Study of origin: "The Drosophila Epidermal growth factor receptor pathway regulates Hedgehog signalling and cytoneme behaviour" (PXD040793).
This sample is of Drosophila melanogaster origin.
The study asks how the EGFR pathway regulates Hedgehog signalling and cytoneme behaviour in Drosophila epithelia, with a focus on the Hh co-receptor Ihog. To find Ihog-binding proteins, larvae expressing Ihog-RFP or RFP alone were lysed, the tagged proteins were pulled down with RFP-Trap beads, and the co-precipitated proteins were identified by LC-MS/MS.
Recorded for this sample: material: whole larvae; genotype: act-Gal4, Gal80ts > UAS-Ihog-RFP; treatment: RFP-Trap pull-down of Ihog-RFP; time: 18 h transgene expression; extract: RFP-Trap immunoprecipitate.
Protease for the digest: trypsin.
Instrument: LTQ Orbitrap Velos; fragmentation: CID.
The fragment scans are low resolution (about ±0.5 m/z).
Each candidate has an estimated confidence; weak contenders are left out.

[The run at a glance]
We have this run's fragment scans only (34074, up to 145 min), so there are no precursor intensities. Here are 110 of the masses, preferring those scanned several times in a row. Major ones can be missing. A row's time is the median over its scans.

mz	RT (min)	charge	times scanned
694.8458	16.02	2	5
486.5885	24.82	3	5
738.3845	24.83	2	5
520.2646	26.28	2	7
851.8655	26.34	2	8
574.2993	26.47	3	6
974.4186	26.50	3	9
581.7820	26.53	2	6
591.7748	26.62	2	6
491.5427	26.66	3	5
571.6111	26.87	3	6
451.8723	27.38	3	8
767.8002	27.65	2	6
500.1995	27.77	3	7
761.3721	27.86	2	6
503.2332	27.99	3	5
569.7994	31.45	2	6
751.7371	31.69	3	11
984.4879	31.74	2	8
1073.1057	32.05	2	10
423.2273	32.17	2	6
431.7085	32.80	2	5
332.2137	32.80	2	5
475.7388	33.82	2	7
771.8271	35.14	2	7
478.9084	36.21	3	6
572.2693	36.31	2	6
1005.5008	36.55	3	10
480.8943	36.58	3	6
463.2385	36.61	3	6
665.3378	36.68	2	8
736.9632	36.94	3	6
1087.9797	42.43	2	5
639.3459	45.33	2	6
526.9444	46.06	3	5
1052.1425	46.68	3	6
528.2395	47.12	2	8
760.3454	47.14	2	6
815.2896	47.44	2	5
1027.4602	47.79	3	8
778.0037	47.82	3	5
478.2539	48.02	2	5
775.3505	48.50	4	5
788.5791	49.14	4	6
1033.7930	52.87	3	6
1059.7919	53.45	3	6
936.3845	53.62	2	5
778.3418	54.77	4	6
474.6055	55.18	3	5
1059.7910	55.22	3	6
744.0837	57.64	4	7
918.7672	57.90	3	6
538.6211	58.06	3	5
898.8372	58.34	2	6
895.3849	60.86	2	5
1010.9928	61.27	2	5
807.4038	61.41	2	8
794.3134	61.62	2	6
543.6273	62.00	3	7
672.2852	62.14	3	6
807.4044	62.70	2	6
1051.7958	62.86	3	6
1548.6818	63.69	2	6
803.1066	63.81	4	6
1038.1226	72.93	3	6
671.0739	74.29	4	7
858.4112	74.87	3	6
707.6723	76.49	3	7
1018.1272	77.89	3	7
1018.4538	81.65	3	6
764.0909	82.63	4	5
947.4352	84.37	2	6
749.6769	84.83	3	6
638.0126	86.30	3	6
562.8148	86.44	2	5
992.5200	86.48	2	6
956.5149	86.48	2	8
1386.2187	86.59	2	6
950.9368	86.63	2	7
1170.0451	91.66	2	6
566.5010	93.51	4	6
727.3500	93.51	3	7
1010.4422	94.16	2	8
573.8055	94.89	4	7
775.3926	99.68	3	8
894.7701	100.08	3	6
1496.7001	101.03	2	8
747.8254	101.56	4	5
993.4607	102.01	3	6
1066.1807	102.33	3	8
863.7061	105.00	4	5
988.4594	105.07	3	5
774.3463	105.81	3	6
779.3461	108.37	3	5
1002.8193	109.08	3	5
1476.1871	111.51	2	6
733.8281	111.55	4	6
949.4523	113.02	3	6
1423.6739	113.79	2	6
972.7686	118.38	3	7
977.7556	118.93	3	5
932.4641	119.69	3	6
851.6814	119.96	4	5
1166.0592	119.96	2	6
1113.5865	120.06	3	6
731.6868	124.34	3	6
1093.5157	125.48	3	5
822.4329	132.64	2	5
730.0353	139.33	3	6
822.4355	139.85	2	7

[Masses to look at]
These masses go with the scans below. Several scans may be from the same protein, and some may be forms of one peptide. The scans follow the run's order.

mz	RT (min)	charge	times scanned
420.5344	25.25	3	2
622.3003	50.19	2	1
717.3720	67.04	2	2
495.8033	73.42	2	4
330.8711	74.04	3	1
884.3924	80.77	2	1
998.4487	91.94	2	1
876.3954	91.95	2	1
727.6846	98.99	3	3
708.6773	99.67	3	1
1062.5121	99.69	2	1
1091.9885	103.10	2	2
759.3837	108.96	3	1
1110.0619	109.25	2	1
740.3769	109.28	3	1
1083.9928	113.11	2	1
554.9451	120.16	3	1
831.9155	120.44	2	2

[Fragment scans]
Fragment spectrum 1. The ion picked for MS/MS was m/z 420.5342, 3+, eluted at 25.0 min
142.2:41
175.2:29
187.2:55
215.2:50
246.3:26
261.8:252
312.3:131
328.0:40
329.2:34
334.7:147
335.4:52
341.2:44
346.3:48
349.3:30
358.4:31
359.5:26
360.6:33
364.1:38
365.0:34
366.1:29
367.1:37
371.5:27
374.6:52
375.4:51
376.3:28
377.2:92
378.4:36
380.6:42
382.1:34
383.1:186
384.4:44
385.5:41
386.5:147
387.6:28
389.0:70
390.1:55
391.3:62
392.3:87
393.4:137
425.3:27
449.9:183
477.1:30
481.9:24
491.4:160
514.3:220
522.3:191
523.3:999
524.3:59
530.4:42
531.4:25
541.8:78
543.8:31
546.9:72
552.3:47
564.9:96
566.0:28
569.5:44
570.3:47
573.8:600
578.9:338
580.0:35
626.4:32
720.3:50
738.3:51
Hits:
* LTM(+15.99)TC(+57.02)DPIHR | 0.99
Explained peaks: y1 175.2, b2 215.2, y4^2 261.8, y2 or b5^2 312.3, y9^3 383.1, y3 425.3, y7^2 449.9, y8-H2O^2 514.3, y4 522.3, y8^2 523.3, y9-H2O^2 564.9, y9^2 573.8, b6 738.3

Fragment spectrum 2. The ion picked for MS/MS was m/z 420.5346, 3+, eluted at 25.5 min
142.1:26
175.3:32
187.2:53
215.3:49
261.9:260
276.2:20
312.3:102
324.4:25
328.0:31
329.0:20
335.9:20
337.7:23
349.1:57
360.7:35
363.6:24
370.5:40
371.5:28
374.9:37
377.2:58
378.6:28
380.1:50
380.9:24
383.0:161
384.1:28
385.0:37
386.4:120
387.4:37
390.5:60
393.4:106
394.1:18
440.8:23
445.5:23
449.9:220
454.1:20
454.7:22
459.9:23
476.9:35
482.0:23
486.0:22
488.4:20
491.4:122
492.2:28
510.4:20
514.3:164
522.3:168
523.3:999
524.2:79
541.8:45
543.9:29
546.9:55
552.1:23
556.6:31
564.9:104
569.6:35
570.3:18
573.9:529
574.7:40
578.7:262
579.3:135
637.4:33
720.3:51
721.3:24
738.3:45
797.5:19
Same precursor as scan 1. Shared peaks include scan 1's b6, y1, y4, y4^2, y7^2, y8^2, y9^2 and y9^3.
Hits:
* LTM(+15.99)TC(+57.02)DPIHR | 0.99
Explained peaks: y1 175.3, a2 187.2, b2 215.3, y4^2 261.9, y2 or b5^2 312.3, y9^3 383.0, y7^2 449.9, y8-H2O^2 514.3, y4 522.3, y8^2 523.3, y9-H2O^2 564.9, y9^2 573.9, y5 637.4, b6 738.3, y6 797.5

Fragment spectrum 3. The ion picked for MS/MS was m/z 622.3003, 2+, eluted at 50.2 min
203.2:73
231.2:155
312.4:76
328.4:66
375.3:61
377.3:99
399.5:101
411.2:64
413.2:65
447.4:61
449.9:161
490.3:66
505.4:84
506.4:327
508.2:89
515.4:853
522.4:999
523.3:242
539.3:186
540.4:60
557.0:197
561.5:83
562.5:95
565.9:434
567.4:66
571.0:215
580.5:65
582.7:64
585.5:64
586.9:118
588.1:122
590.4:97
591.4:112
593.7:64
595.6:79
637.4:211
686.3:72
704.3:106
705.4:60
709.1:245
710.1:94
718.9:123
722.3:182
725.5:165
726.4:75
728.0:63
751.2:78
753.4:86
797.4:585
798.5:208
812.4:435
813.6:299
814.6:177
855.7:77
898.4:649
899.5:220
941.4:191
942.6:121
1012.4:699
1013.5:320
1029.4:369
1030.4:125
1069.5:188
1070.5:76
Relative to scan 1, this peptide measures about 15.99 Da lighter. Shared peaks include that scan's y4 and y7^2. Moved by the same mass, divided by the ion's charge: scan 1's b6 to 722.3, y8^2 to 515.4, y9^2 to 565.9.
Hits:
* LTMTC(+57.02)DPIHR | 0.99
Explained peaks: y6^2 399.5, b4 447.4, y7^2 449.9, y4-NH3 505.4, y8-H2O^2 506.4, y8^2 515.4, y4 522.4, y4 13C 523.3, y9^2 565.9, y5 637.4, b6-H2O 704.3, b6-H2O 13C 705.4, b6 722.3, y6 797.4, y6 13C 798.5, y7 898.4, y7 13C 899.5, y8-NH3 1012.4, y8-NH3 13C 1013.5, y8 1029.4, y8 13C 1030.4, b9 1069.5, b9 13C 1070.5

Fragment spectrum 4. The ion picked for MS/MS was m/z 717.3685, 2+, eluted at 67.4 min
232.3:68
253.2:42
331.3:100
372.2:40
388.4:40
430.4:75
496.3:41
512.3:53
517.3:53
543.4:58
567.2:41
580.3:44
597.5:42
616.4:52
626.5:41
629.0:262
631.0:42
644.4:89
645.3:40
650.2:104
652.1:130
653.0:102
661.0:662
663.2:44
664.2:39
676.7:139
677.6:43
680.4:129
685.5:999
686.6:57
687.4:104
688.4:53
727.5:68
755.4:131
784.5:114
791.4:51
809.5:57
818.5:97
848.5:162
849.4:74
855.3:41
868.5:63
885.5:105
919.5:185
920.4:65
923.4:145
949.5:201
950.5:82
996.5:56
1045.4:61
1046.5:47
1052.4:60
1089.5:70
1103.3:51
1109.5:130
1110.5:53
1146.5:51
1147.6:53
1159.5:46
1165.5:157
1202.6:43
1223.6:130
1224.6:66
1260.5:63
Hits:
* LPNC(+57.02)TGM(+15.99)TLVVGR | 0.99
Explained peaks: y2 232.3, y3 331.3, y4 430.4, y5 543.4, y6-H2O 626.5, y6 644.4, y6 13C 645.3, y12^2 661.0, y7 791.4, y8 848.5, y8 13C 849.4, y9 949.5, y9 13C 950.5, y10 1109.5, y10 13C 1110.5, b11 1202.6, y11 1223.6, y11 13C 1224.6

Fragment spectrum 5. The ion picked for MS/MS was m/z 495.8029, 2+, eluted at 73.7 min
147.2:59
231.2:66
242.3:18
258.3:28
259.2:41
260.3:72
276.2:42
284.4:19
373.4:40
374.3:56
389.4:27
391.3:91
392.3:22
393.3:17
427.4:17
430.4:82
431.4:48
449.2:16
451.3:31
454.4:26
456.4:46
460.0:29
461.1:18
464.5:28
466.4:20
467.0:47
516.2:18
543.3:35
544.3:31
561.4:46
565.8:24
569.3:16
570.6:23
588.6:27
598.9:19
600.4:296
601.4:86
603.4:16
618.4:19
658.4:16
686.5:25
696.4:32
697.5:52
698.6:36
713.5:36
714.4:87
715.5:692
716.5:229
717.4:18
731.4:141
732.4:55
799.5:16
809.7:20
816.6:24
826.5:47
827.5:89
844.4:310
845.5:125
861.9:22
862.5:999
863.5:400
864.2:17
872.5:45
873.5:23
Hits:
* KFDGIGLIK | 0.99
Explained peaks: y1 147.2, b2-H2O 258.3, b2-NH3 259.2, y2 260.3, b2 276.2, y3 373.4, b3-NH3 374.3, b3 391.3, b3 13C 392.3, y4 430.4, b5 561.4, y6 or b6-H2O 600.4, y7-H2O 697.5, b7-H2O 713.5, b7-NH3 714.4, y7 715.5, y7 13C 716.5, b7 731.4, b7 13C 732.4, b8-H2O 826.5, b8-NH3 827.5, b8 844.4, b8 13C 845.5, y8 862.5, y8 13C 863.5

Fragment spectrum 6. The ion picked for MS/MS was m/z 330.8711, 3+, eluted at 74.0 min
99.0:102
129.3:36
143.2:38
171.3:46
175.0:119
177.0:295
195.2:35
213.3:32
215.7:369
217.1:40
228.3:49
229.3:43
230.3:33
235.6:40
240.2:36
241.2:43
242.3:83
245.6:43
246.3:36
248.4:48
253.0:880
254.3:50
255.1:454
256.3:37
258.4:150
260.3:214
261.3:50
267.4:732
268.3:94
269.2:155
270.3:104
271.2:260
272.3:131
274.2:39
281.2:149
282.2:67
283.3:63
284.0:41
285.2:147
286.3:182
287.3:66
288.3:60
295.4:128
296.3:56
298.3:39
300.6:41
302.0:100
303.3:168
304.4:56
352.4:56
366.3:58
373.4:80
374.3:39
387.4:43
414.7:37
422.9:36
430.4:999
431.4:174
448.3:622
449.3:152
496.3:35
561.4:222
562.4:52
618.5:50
Same neutral mass as scan 5, in a different charge state and at about the same time. Shared peaks include scan 5's b5, y2, y3 and y4.
Hits:
* KFDGIGLIK | 0.99
Explained peaks: y4^2 215.7, y2-H2O 242.3, y2 260.3, b5^2 281.2, y3 373.4, y4 430.4, y4 13C 431.4, b4 448.3, b4 13C 449.3, b5 561.4, b5 13C 562.4, b6 618.5

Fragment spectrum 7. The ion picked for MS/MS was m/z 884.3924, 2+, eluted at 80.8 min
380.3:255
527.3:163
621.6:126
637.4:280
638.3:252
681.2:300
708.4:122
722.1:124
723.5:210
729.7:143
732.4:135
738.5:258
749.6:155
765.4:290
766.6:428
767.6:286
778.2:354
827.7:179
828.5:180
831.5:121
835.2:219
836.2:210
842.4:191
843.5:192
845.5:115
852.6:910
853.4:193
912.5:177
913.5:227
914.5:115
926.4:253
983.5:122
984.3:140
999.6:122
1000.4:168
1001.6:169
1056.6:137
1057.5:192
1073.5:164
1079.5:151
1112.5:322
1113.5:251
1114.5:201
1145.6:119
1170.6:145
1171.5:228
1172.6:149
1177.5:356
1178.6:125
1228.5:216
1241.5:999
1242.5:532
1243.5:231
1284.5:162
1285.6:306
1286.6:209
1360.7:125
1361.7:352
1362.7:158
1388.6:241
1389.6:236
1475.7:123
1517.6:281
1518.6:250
Hits:
* LHEFPAFGM(+15.99)VQC(+57.02)C(+57.02)R | 0.99
Explained peaks: b3 380.3, b4 527.3, b11^2 637.4, b7 842.4, y7 926.4, y8 1073.5, b10 1145.6, y10 1241.5, y10 13C 1242.5, y11 1388.6, y11 13C 1389.6, y12 1517.6, y12 13C 1518.6

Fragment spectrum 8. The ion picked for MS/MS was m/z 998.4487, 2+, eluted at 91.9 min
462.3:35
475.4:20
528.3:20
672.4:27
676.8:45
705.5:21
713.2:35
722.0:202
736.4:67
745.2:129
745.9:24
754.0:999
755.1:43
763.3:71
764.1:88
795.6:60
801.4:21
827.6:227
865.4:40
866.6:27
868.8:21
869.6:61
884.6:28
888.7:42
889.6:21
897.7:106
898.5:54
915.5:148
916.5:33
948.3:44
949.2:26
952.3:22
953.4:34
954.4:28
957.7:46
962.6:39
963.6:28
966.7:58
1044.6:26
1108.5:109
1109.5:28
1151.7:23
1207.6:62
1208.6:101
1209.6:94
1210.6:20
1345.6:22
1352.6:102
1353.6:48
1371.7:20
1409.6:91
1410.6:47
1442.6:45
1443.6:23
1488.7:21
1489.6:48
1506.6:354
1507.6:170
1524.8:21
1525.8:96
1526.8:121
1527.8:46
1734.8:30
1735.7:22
Hits:
* LDNFPGPFENENM(+15.99)NVSR | 0.99
Explained peaks: a4 462.3, y4 475.4, y11^2 676.8, y12^2 705.5, y6 736.4, y13^2 754.0, y14^2 827.6, y7 865.4, y7 13C 866.6, y9 1108.5, y9 13C 1109.5, y11 1352.6, y11 13C 1353.6, y12 1409.6, y12 13C 1410.6, y13-H2O 1488.7, y13-NH3 1489.6, y13 1506.6, y13 13C 1507.6, b15 1734.8, b15 13C 1735.7

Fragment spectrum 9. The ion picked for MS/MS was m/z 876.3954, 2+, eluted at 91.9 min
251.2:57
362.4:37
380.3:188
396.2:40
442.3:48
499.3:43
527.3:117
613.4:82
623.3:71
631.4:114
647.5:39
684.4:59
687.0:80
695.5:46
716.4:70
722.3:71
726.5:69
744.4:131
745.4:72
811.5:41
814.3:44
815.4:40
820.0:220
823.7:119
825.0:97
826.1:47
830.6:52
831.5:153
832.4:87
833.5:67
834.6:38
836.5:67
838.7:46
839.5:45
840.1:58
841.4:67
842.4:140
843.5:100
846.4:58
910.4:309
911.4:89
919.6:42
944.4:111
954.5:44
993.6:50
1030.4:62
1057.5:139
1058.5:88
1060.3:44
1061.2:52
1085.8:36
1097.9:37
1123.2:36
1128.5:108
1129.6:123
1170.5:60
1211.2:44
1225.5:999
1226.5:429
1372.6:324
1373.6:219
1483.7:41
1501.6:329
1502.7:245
Compared with scan 7, this peptide measures about 15.99 Da lighter. Shared peaks include that scan's b3, b4 and b7. Moved by the same mass: that scan's b10 to 1129.6, y7 to 910.4, y8 to 1057.5, y10 to 1225.5, y11 to 1372.6.
Hits:
* LHEFPAFGMVQC(+57.02)C(+57.02)R | 0.99
Explained peaks: b2 251.2, b3 380.3, a4 499.3, b4 527.3, y10^2 613.4, y4 623.3, y11^2 687.0, y5 722.3, y13^2 820.0, b7 842.4, y7 910.4, y7 13C 911.4, b9 1030.4, y8 1057.5, y8 13C 1058.5, y9 1128.5, b10 1129.6, y10 1225.5, y10 13C 1226.5, y11 1372.6, y11 13C 1373.6, y12-H2O 1483.7, y12 1501.6, y12 13C 1502.7

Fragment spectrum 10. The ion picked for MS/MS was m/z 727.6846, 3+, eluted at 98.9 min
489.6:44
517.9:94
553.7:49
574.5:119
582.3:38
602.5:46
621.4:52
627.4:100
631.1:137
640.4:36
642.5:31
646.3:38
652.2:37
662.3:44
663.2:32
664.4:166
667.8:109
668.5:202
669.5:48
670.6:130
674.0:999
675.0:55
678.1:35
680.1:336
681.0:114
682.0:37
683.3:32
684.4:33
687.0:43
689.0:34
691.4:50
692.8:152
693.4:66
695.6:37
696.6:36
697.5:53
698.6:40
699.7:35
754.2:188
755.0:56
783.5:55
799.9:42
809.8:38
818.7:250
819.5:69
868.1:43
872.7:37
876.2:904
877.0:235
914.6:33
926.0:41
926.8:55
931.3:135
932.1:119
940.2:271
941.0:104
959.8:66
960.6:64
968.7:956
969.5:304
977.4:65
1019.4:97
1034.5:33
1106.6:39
Hits:
* SGTGQDEFVIIGH(+57.02)NSPFYR | 0.85
* something else | 0.15
Explained peaks: b10^2 or y8^2 517.9, y9^2 or b11^2 574.5, y4 582.3, y10^2 631.1, y17^3 or y11^2 680.1, y12^2 754.2, y6 783.5, y13^2 818.7, y14^2 876.2, y15^2 940.2, y16^2 968.7, y7 977.4, y17^2 1019.4

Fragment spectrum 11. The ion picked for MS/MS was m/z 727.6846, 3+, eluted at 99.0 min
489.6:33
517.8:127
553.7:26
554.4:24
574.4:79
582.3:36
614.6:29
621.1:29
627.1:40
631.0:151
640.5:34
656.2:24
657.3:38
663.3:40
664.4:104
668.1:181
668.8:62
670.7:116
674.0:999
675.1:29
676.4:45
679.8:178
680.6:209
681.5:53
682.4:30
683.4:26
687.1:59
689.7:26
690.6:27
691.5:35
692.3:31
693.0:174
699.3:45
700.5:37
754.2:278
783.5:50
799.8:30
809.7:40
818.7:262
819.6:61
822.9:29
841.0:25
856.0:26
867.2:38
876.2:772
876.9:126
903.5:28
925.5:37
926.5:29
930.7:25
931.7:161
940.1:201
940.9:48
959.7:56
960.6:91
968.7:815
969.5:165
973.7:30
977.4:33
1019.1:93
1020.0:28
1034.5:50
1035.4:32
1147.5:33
The same precursor as scan 10 and at about the same time. Recurring here: that scan's y7, y10^2, y12^2, y13^2, y14^2, y15^2, y16^2 and y17^2.
Hits:
* SGTGQDEFVIIGH(+57.02)NSPFYR | 0.85
* something else | 0.15
Explained peaks: b10^2 or y8^2 517.8, y4 582.3, y10^2 631.0, y17^3 679.8, y11^2 680.6, y12^2 754.2, y6 783.5, y13^2 818.7, y14^2 876.2, y15^2 940.1, y16^2 968.7, y7 977.4, y17^2 1019.1

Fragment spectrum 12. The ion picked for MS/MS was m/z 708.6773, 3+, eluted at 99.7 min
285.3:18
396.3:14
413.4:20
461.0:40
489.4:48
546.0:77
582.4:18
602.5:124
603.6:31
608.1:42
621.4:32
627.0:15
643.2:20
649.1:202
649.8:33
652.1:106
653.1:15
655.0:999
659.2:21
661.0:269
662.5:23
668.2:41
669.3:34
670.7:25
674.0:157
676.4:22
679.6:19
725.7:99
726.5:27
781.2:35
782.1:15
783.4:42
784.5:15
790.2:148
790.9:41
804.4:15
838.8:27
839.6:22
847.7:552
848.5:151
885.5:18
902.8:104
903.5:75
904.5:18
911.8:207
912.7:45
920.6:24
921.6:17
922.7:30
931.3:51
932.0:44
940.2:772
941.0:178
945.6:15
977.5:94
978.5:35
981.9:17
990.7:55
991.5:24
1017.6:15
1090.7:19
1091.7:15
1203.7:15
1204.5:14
Compared with scan 10, this peptide measures about 57.02 Da lighter. Shared peaks include that scan's y6. Moved by the same mass, divided by the ion's charge: that scan's y7 to 920.6, y10^2 to 602.5, y12^2 to 725.7, y13^2 to 790.2, y14^2 to 847.7.
Hits:
* SGTGQDEFVIIGHNSPFYR | 0.99
Explained peaks: y8^2 489.4, y9^2 546.0, y10^2 602.5, y11^2 652.1, y17^3 661.0, b13-H2O^2 662.5, y18-H2O^3 or y18-NH3^3 674.0, y12^2 725.7, y6 783.4, y6 13C 784.5, y13^2 790.2, y14^2 847.7, y15-H2O^2 902.8, y15^2 911.8, y7 920.6, y16^2 940.2, y8 977.5, y8 13C 978.5, y17^2 990.7

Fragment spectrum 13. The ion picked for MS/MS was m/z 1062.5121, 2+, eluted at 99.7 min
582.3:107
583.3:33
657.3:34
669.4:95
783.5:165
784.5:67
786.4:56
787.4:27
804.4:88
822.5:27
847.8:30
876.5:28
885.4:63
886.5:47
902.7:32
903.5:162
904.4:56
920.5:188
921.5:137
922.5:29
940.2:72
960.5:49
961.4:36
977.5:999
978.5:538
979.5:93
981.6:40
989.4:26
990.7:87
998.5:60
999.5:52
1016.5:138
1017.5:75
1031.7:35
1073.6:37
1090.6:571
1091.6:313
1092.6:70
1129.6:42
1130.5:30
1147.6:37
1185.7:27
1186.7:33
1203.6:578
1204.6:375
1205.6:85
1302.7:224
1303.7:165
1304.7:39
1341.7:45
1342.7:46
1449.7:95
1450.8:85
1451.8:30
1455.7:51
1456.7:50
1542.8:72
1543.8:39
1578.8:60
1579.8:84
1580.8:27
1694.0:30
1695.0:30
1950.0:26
The same neutral mass as scan 12, in a different charge state and at about the same time. Shared peaks include scan 12's y6, y7, y8, y16^2 and y17^2.
Hits:
* SGTGQDEFVIIGHNSPFYR | 0.99
Explained peaks: y4 582.3, y4 13C 583.3, b7-H2O 657.3, y5 669.4, y6 783.5, y6 13C 784.5, b8-H2O 804.4, b8 822.5, b9-H2O or y7-NH3 903.5, y7 920.5, y16^2 940.2, y8-NH3 960.5, y8-NH3 13C 961.4, y8 977.5, y8 13C 978.5, y17^2 990.7, b10-H2O 1016.5, y9-NH3 1073.6, y9 1090.6, y9 13C 1091.6, b11-H2O 1129.6, b11 1147.6, y10-H2O 1185.7, y10 1203.6, y11 1302.7, y11 13C 1303.7, b13 1341.7, b13 13C 1342.7, y12 1449.7, y12 13C 1450.8, b14 1455.7, b14 13C 1456.7, b15 1542.8, b15 13C 1543.8, y13 1578.8, y14 1694.0, y14 13C 1695.0, b18 1950.0

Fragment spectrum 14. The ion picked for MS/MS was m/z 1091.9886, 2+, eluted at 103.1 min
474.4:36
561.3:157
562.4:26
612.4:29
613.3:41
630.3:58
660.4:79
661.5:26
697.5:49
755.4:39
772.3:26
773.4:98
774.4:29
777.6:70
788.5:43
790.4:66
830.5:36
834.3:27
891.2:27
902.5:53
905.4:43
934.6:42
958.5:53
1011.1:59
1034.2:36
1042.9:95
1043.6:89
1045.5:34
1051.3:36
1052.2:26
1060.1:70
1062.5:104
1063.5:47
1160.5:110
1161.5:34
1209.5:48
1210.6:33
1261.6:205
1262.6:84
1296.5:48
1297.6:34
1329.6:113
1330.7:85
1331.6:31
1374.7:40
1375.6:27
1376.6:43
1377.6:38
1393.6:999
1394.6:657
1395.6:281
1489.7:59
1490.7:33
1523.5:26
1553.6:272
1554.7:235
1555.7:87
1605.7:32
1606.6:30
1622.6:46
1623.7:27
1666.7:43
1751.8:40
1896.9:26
Hits:
* SDLSNLC(+57.02)PSM(+15.99)C(+57.02)NQVSWLR | 0.99
Explained peaks: y3 474.4, y4 561.3, y4 13C 562.4, b6-H2O 612.4, b6-NH3 613.3, b6 630.3, y5 660.4, y5 13C 661.5, y11^2 697.5, b7-H2O 772.3, b7-NH3 773.4, b7-NH3 13C 774.4, y12^2 777.6, y6 788.5, b7 790.4, y7 902.5, y15^2 934.6, y8-NH3 1045.5, y8 1062.5, y8 13C 1063.5, y9 1209.5, y9 13C 1210.6, y10 1296.5, y10 13C 1297.6, y11-NH3 1376.6, y11 1393.6, y11 13C 1394.6, b12 1395.6, b13 1523.5, y12 1553.6, y12 13C 1554.7, b14-NH3 1605.7, b14-NH3 13C 1606.6, b14 1622.6, b14 13C 1623.7, y13 1666.7

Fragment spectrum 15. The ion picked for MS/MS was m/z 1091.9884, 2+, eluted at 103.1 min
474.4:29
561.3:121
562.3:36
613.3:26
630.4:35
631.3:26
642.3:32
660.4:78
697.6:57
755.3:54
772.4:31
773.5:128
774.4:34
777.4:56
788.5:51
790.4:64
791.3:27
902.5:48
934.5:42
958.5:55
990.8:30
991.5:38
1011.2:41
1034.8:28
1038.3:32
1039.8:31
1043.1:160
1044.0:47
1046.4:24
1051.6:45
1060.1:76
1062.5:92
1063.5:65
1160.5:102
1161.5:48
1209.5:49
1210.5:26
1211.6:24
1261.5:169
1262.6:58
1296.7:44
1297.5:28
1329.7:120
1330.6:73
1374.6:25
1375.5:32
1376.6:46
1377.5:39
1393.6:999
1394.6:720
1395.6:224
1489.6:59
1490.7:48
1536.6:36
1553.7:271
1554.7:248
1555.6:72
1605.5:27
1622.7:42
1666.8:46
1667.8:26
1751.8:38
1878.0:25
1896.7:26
The same precursor as scan 14 and at about the same time. Shared peaks include scan 14's y8, y9, y10, y11, y12, y12^2, y13 and y15^2.
Hits:
* SDLSNLC(+57.02)PSM(+15.99)C(+57.02)NQVSWLR | 0.99
Explained peaks: y3 474.4, y4 561.3, y4 13C 562.3, b6-NH3 613.3, b6 630.4, y5-H2O 642.3, y5 660.4, b7-H2O 772.4, b7-NH3 773.5, b7-NH3 13C 774.4, y12^2 777.4, y6 788.5, b7 790.4, b7 13C 791.3, y7 902.5, y15^2 934.5, y8 1062.5, y8 13C 1063.5, y9 1209.5, y9 13C 1210.5, y10 1296.7, y10 13C 1297.5, y11-H2O 1375.5, y11-NH3 1376.6, y11 1393.6, y11 13C 1394.6, y12-NH3 1536.6, y12 1553.7, y12 13C 1554.7, b14-NH3 1605.5, b14 1622.7, y13 1666.8, y13 13C 1667.8

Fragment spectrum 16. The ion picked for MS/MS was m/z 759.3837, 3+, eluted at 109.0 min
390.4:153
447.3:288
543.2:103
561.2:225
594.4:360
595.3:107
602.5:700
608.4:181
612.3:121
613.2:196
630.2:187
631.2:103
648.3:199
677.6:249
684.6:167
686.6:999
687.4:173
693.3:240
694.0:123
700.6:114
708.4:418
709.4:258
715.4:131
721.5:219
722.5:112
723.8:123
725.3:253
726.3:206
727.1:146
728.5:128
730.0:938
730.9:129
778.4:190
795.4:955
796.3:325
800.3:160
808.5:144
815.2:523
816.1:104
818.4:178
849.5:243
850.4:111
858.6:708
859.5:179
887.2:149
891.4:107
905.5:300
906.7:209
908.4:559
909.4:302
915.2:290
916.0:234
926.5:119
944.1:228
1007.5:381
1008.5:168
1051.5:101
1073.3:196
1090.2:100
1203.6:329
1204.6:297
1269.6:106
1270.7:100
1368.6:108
Hits:
* GTC(+57.02)ELSIGSPAPVVISNFGSQR | 0.99
Explained peaks: y4 447.3, b5 561.2, y5 594.4, y5 13C 595.3, y11^2 602.5, b6-H2O 630.2, b6 648.3, y13^2 686.6, y6 708.4, y14^2 730.0, y7 795.4, y7 13C 796.3, y16^2 815.2, b8 818.4, y17^2 858.6, b9 905.5, b9 13C 906.7, y8 908.4, y8 13C 909.4, y18^2 915.2, b19^2 944.1, y9 1007.5, y9 13C 1008.5, b21^2 1051.5, y11 1203.6, y11 13C 1204.6, b13 1269.6, b13 13C 1270.7, b14 1368.6

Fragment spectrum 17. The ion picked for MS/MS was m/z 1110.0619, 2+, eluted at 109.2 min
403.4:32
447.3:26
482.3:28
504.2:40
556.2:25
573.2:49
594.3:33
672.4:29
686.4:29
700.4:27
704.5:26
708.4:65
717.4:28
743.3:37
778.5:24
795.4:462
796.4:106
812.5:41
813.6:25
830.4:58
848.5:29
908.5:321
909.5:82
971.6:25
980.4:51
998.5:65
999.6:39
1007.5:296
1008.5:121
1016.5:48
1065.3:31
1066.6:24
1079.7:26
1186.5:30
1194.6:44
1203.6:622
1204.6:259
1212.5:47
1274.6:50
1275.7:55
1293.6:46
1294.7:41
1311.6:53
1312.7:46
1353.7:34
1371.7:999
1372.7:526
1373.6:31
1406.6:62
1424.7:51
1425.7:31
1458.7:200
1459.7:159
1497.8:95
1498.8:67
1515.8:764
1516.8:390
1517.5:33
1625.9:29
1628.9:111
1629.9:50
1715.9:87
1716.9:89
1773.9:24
Relative to scan 16, this peptide measures about 57.02 Da lighter. Recurring here: scan 16's y4, y5, y6, y7, y8, y9 and y11. Moved by the same mass: that scan's b5 to 504.2 (b4 here), b13 to 1212.5 (b12 here), b14 to 1311.6 (b13 here).
Hits:
* TC(+57.02)ELSIGSPAPVVISNFGSQR | 0.99
Explained peaks: y4 447.3, b4 504.2, b5-H2O 573.2, y5 594.3, y6 708.4, b7-H2O 743.3, y7 795.4, y7 13C 796.4, b8-H2O 830.4, y8 908.5, y8 13C 909.5, b10-H2O 998.5, b10-H2O 13C 999.6, y9 1007.5, y9 13C 1008.5, b10 1016.5, b12-H2O 1194.6, y11 1203.6, y11 13C 1204.6, b12 1212.5, y12 1274.6, b13-H2O 1293.6, b13-H2O 13C 1294.7, b13 1311.6, b13 13C 1312.7, y13-H2O 1353.7, y13 1371.7, y13 13C 1372.7, b14-H2O 1406.6, b14 1424.7, b14 13C 1425.7, y14 1458.7, y14 13C 1459.7, y15-H2O 1497.8, y15 1515.8, y15 13C 1516.8, b16 1625.9, y16 1628.9, y16 13C 1629.9, y17 1715.9, y17 13C 1716.9

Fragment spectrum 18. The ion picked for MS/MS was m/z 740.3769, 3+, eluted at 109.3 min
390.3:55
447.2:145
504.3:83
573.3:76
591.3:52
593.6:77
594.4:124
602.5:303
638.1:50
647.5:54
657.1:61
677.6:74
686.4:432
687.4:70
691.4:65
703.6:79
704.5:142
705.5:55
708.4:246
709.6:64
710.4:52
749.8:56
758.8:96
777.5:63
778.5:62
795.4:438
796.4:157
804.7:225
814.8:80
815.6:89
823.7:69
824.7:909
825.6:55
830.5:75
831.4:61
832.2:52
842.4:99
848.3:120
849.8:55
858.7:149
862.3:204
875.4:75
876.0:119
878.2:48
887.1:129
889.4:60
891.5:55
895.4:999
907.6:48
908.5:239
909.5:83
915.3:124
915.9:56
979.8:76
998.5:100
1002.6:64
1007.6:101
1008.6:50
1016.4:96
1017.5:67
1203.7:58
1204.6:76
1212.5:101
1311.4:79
The same neutral mass as scan 17, in a different charge state and at about the same time. The peaks in common include scan 17's b12, y4, y5, y6, y7, y8, y9 and y11.
Hits:
* TC(+57.02)ELSIGSPAPVVISNFGSQR | 0.99
Explained peaks: y3 390.3, y4 447.2, b4 504.3, b5-H2O 573.3, b5 591.3, y5 594.4, y11^2 602.5, y12^2 638.1, y13^2 686.4, y6-NH3 691.4, b6 704.5, b6 13C 705.5, y6 708.4, y15^2 758.8, y7-H2O 777.5, y7 795.4, y7 13C 796.4, b16-H2O^2 804.7, y16^2 814.8, b8-H2O 830.5, b8 848.3, y17^2 858.7, b17^2 887.1, y8-NH3 891.5, y8 908.5, y8 13C 909.5, y18^2 915.3, y19^2 979.8, b10-H2O 998.5, y9 1007.6, y9 13C 1008.6, b10 1016.4, b10 13C 1017.5, y11 1203.7, b12 1212.5

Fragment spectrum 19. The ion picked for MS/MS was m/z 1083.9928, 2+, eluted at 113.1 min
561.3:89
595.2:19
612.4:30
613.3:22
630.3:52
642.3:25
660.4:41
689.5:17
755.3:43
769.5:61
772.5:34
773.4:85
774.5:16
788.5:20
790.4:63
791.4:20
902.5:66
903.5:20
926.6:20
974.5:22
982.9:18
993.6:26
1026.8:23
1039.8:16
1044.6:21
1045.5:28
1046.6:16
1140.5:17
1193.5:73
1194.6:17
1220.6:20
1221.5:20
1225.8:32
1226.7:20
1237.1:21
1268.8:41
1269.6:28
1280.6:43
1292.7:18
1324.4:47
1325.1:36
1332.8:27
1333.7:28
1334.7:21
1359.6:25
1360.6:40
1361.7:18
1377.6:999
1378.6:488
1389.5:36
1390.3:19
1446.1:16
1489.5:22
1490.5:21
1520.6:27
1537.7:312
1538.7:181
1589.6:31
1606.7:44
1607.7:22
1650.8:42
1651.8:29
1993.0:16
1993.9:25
Compared with scan 15, this peptide measures about 15.99 Da lighter. Recurring here: that scan's b6, b7, y4, y5, y6 and y7. Moved by the same mass: that scan's b14 to 1606.7, y9 to 1193.5, y10 to 1280.6, y11 to 1377.6, y12 to 1537.7.
Hits:
* SDLSNLC(+57.02)PSMC(+57.02)NQVSWLR | 0.99
Explained peaks: y4 561.3, b6-H2O 612.4, b6 630.3, y5 660.4, y12^2 769.5, b7-H2O 772.5, b7-NH3 773.4, b7-NH3 13C 774.5, y6 788.5, b7 790.4, b7 13C 791.4, y7 902.5, y7 13C 903.5, b9 974.5, y8-H2O 1044.6, y8-NH3 1045.5, y8-NH3 13C 1046.6, y9 1193.5, y9 13C 1194.6, y10 1280.6, y11-H2O 1359.6, y11-NH3 1360.6, y11 1377.6, y11 13C 1378.6, b13-H2O 1489.5, y12-NH3 1520.6, y12 1537.7, y12 13C 1538.7, b14-NH3 1589.6, b14 1606.7, b14 13C 1607.7, y13 1650.8, y13 13C 1651.8

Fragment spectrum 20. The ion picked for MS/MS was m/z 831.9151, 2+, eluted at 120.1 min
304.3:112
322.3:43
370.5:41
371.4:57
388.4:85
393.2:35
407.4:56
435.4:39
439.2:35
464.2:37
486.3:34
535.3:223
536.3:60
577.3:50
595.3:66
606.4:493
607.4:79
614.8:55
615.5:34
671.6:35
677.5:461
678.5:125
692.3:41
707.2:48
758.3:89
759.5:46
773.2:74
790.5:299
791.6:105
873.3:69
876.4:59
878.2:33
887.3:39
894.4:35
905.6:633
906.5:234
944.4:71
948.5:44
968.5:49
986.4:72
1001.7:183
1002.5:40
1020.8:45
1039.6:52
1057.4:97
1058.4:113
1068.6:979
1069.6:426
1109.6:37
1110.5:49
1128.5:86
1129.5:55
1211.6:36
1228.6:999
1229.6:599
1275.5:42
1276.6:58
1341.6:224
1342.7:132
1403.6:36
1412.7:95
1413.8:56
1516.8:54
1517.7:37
Hits:
* YSALC(+57.02)YDLAAFQLK | 0.99
Explained peaks: b3-H2O 304.3, y3 388.4, a4 407.4, b4 435.4, y4 535.3, y4 13C 536.3, b5-H2O 577.3, b5 595.3, y5 606.4, y5 13C 607.4, y10^2 614.8, y6 677.5, y6 13C 678.5, b6 758.3, b6 13C 759.5, y7 790.5, y7 13C 791.6, b7 873.3, y8 905.6, y8 13C 906.5, b8-H2O 968.5, b8 986.4, b9-H2O 1039.6, b9 1057.4, y9 1068.6, y9 13C 1069.6, b10-H2O 1110.5, b10 1128.5, b10 13C 1129.5, y10-NH3 1211.6, y10 1228.6, y10 13C 1229.6, b11 1275.5, y11 1341.6, y11 13C 1342.7, b12 1403.6, y12 1412.7, y12 13C 1413.8, b13 1516.8, b13 13C 1517.7

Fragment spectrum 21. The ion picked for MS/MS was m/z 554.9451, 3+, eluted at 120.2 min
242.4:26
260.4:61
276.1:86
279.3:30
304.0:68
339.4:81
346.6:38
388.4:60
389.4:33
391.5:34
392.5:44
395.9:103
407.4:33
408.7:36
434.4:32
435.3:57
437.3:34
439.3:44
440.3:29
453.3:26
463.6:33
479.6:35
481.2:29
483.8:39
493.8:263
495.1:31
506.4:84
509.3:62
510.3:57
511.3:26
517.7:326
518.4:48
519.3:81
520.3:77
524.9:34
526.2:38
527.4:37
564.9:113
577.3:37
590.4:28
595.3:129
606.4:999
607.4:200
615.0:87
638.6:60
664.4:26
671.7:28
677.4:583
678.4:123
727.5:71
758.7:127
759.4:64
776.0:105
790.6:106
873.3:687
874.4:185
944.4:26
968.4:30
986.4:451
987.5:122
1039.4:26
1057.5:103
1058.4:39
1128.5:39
Same neutral mass as scan 20, in a different charge state and at about the same time. The peaks in common include scan 20's b8, b9, b10, y3, y5, y6, y7 and y10^2.
Hits:
* YSALC(+57.02)YDLAAFQLK | 0.99
Explained peaks: y6^2 339.4, y3 388.4, y7^2 395.9, b4 435.3, b7^2 437.3, y8^2 453.3, b8^2 493.8, y4-NH3 518.4, b10^2 564.9, b5-H2O 577.3, b5 595.3, y5 606.4, y5 13C 607.4, y10^2 615.0, y6 677.4, y6 13C 678.4, b13^2 758.7, y7 790.6, b7 873.3, b7 13C 874.4, b8 986.4, b8 13C 987.5, b9-H2O 1039.4, b9 1057.5, b9 13C 1058.4, b10 1128.5

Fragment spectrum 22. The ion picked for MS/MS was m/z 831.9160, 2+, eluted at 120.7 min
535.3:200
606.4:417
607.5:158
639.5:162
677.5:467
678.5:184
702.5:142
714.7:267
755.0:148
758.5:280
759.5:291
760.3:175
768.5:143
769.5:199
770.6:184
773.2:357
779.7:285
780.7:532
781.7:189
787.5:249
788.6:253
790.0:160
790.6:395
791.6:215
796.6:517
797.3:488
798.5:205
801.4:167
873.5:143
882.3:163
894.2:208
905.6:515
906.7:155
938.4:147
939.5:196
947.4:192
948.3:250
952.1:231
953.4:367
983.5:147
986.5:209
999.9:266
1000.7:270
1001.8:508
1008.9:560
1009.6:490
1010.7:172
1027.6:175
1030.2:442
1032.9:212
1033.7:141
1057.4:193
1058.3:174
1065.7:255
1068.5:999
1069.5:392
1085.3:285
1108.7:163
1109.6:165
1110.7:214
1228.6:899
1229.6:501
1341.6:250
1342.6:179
The same precursor as scan 20. Recurring here: scan 20's y4, y5, y6, y7, y8, y9, y10 and y11.
Hits:
* YSALC(+57.02)YDLAAFQLK | 0.99
Explained peaks: y4 535.3, y5 606.4, y5 13C 607.5, y6 677.5, y6 13C 678.5, b6 758.5, y7 790.6, y7 13C 791.6, b7 873.5, y8 905.6, y8 13C 906.7, b8 986.5, b9 1057.4, y9 1068.5, y9 13C 1069.5, y10 1228.6, y10 13C 1229.6, y11 1341.6, y11 13C 1342.6

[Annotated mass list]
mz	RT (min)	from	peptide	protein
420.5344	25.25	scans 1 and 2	LTM(+15.99)TC(+57.02)DPIHR	GH20802p (Q9W3L4)
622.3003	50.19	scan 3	LTMTC(+57.02)DPIHR	GH20802p (Q9W3L4)
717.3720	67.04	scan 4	LPNC(+57.02)TGM(+15.99)TLVVGR	GH20802p (Q9W3L4)
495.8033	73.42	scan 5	KFDGIGLIK	GH20802p (Q9W3L4)
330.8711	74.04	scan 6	KFDGIGLIK	GH20802p (Q9W3L4)
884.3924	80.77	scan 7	LHEFPAFGM(+15.99)VQC(+57.02)C(+57.02)R	GH20802p (Q9W3L4)
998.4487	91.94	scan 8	LDNFPGPFENENM(+15.99)NVSR	GH20802p (Q9W3L4)
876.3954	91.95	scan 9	LHEFPAFGMVQC(+57.02)C(+57.02)R	GH20802p (Q9W3L4)
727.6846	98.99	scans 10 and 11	SGTGQDEFVIIGH(+57.02)NSPFYR	GH20802p (Q9W3L4)
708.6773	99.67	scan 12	SGTGQDEFVIIGHNSPFYR	GH20802p (Q9W3L4)
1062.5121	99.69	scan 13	SGTGQDEFVIIGHNSPFYR	GH20802p (Q9W3L4)
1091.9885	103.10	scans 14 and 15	SDLSNLC(+57.02)PSM(+15.99)C(+57.02)NQVSWLR	GH20802p (Q9W3L4)
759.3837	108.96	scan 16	GTC(+57.02)ELSIGSPAPVVISNFGSQR	GH20802p (Q9W3L4)
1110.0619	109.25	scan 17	TC(+57.02)ELSIGSPAPVVISNFGSQR	GH20802p (Q9W3L4)
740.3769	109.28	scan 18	TC(+57.02)ELSIGSPAPVVISNFGSQR	GH20802p (Q9W3L4)
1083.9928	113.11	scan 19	SDLSNLC(+57.02)PSMC(+57.02)NQVSWLR	GH20802p (Q9W3L4)
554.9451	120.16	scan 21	YSALC(+57.02)YDLAAFQLK	GH20802p (Q9W3L4)
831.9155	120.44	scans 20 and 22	YSALC(+57.02)YDLAAFQLK	GH20802p (Q9W3L4)

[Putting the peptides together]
- Scans 1, 2, 3, 4, 5, 6, 7, 8, 9, 10, 11, 12, 13, 14, 15, 16, 17, 18, 19, 20, 21 and 22: 10 peptides of GH20802p (Dmel\CG2233, Q9W3L4). These scans cover residues 23-44, 90-99, 128-163, 327-363, 370-383 and 391-407 of its 414 residues.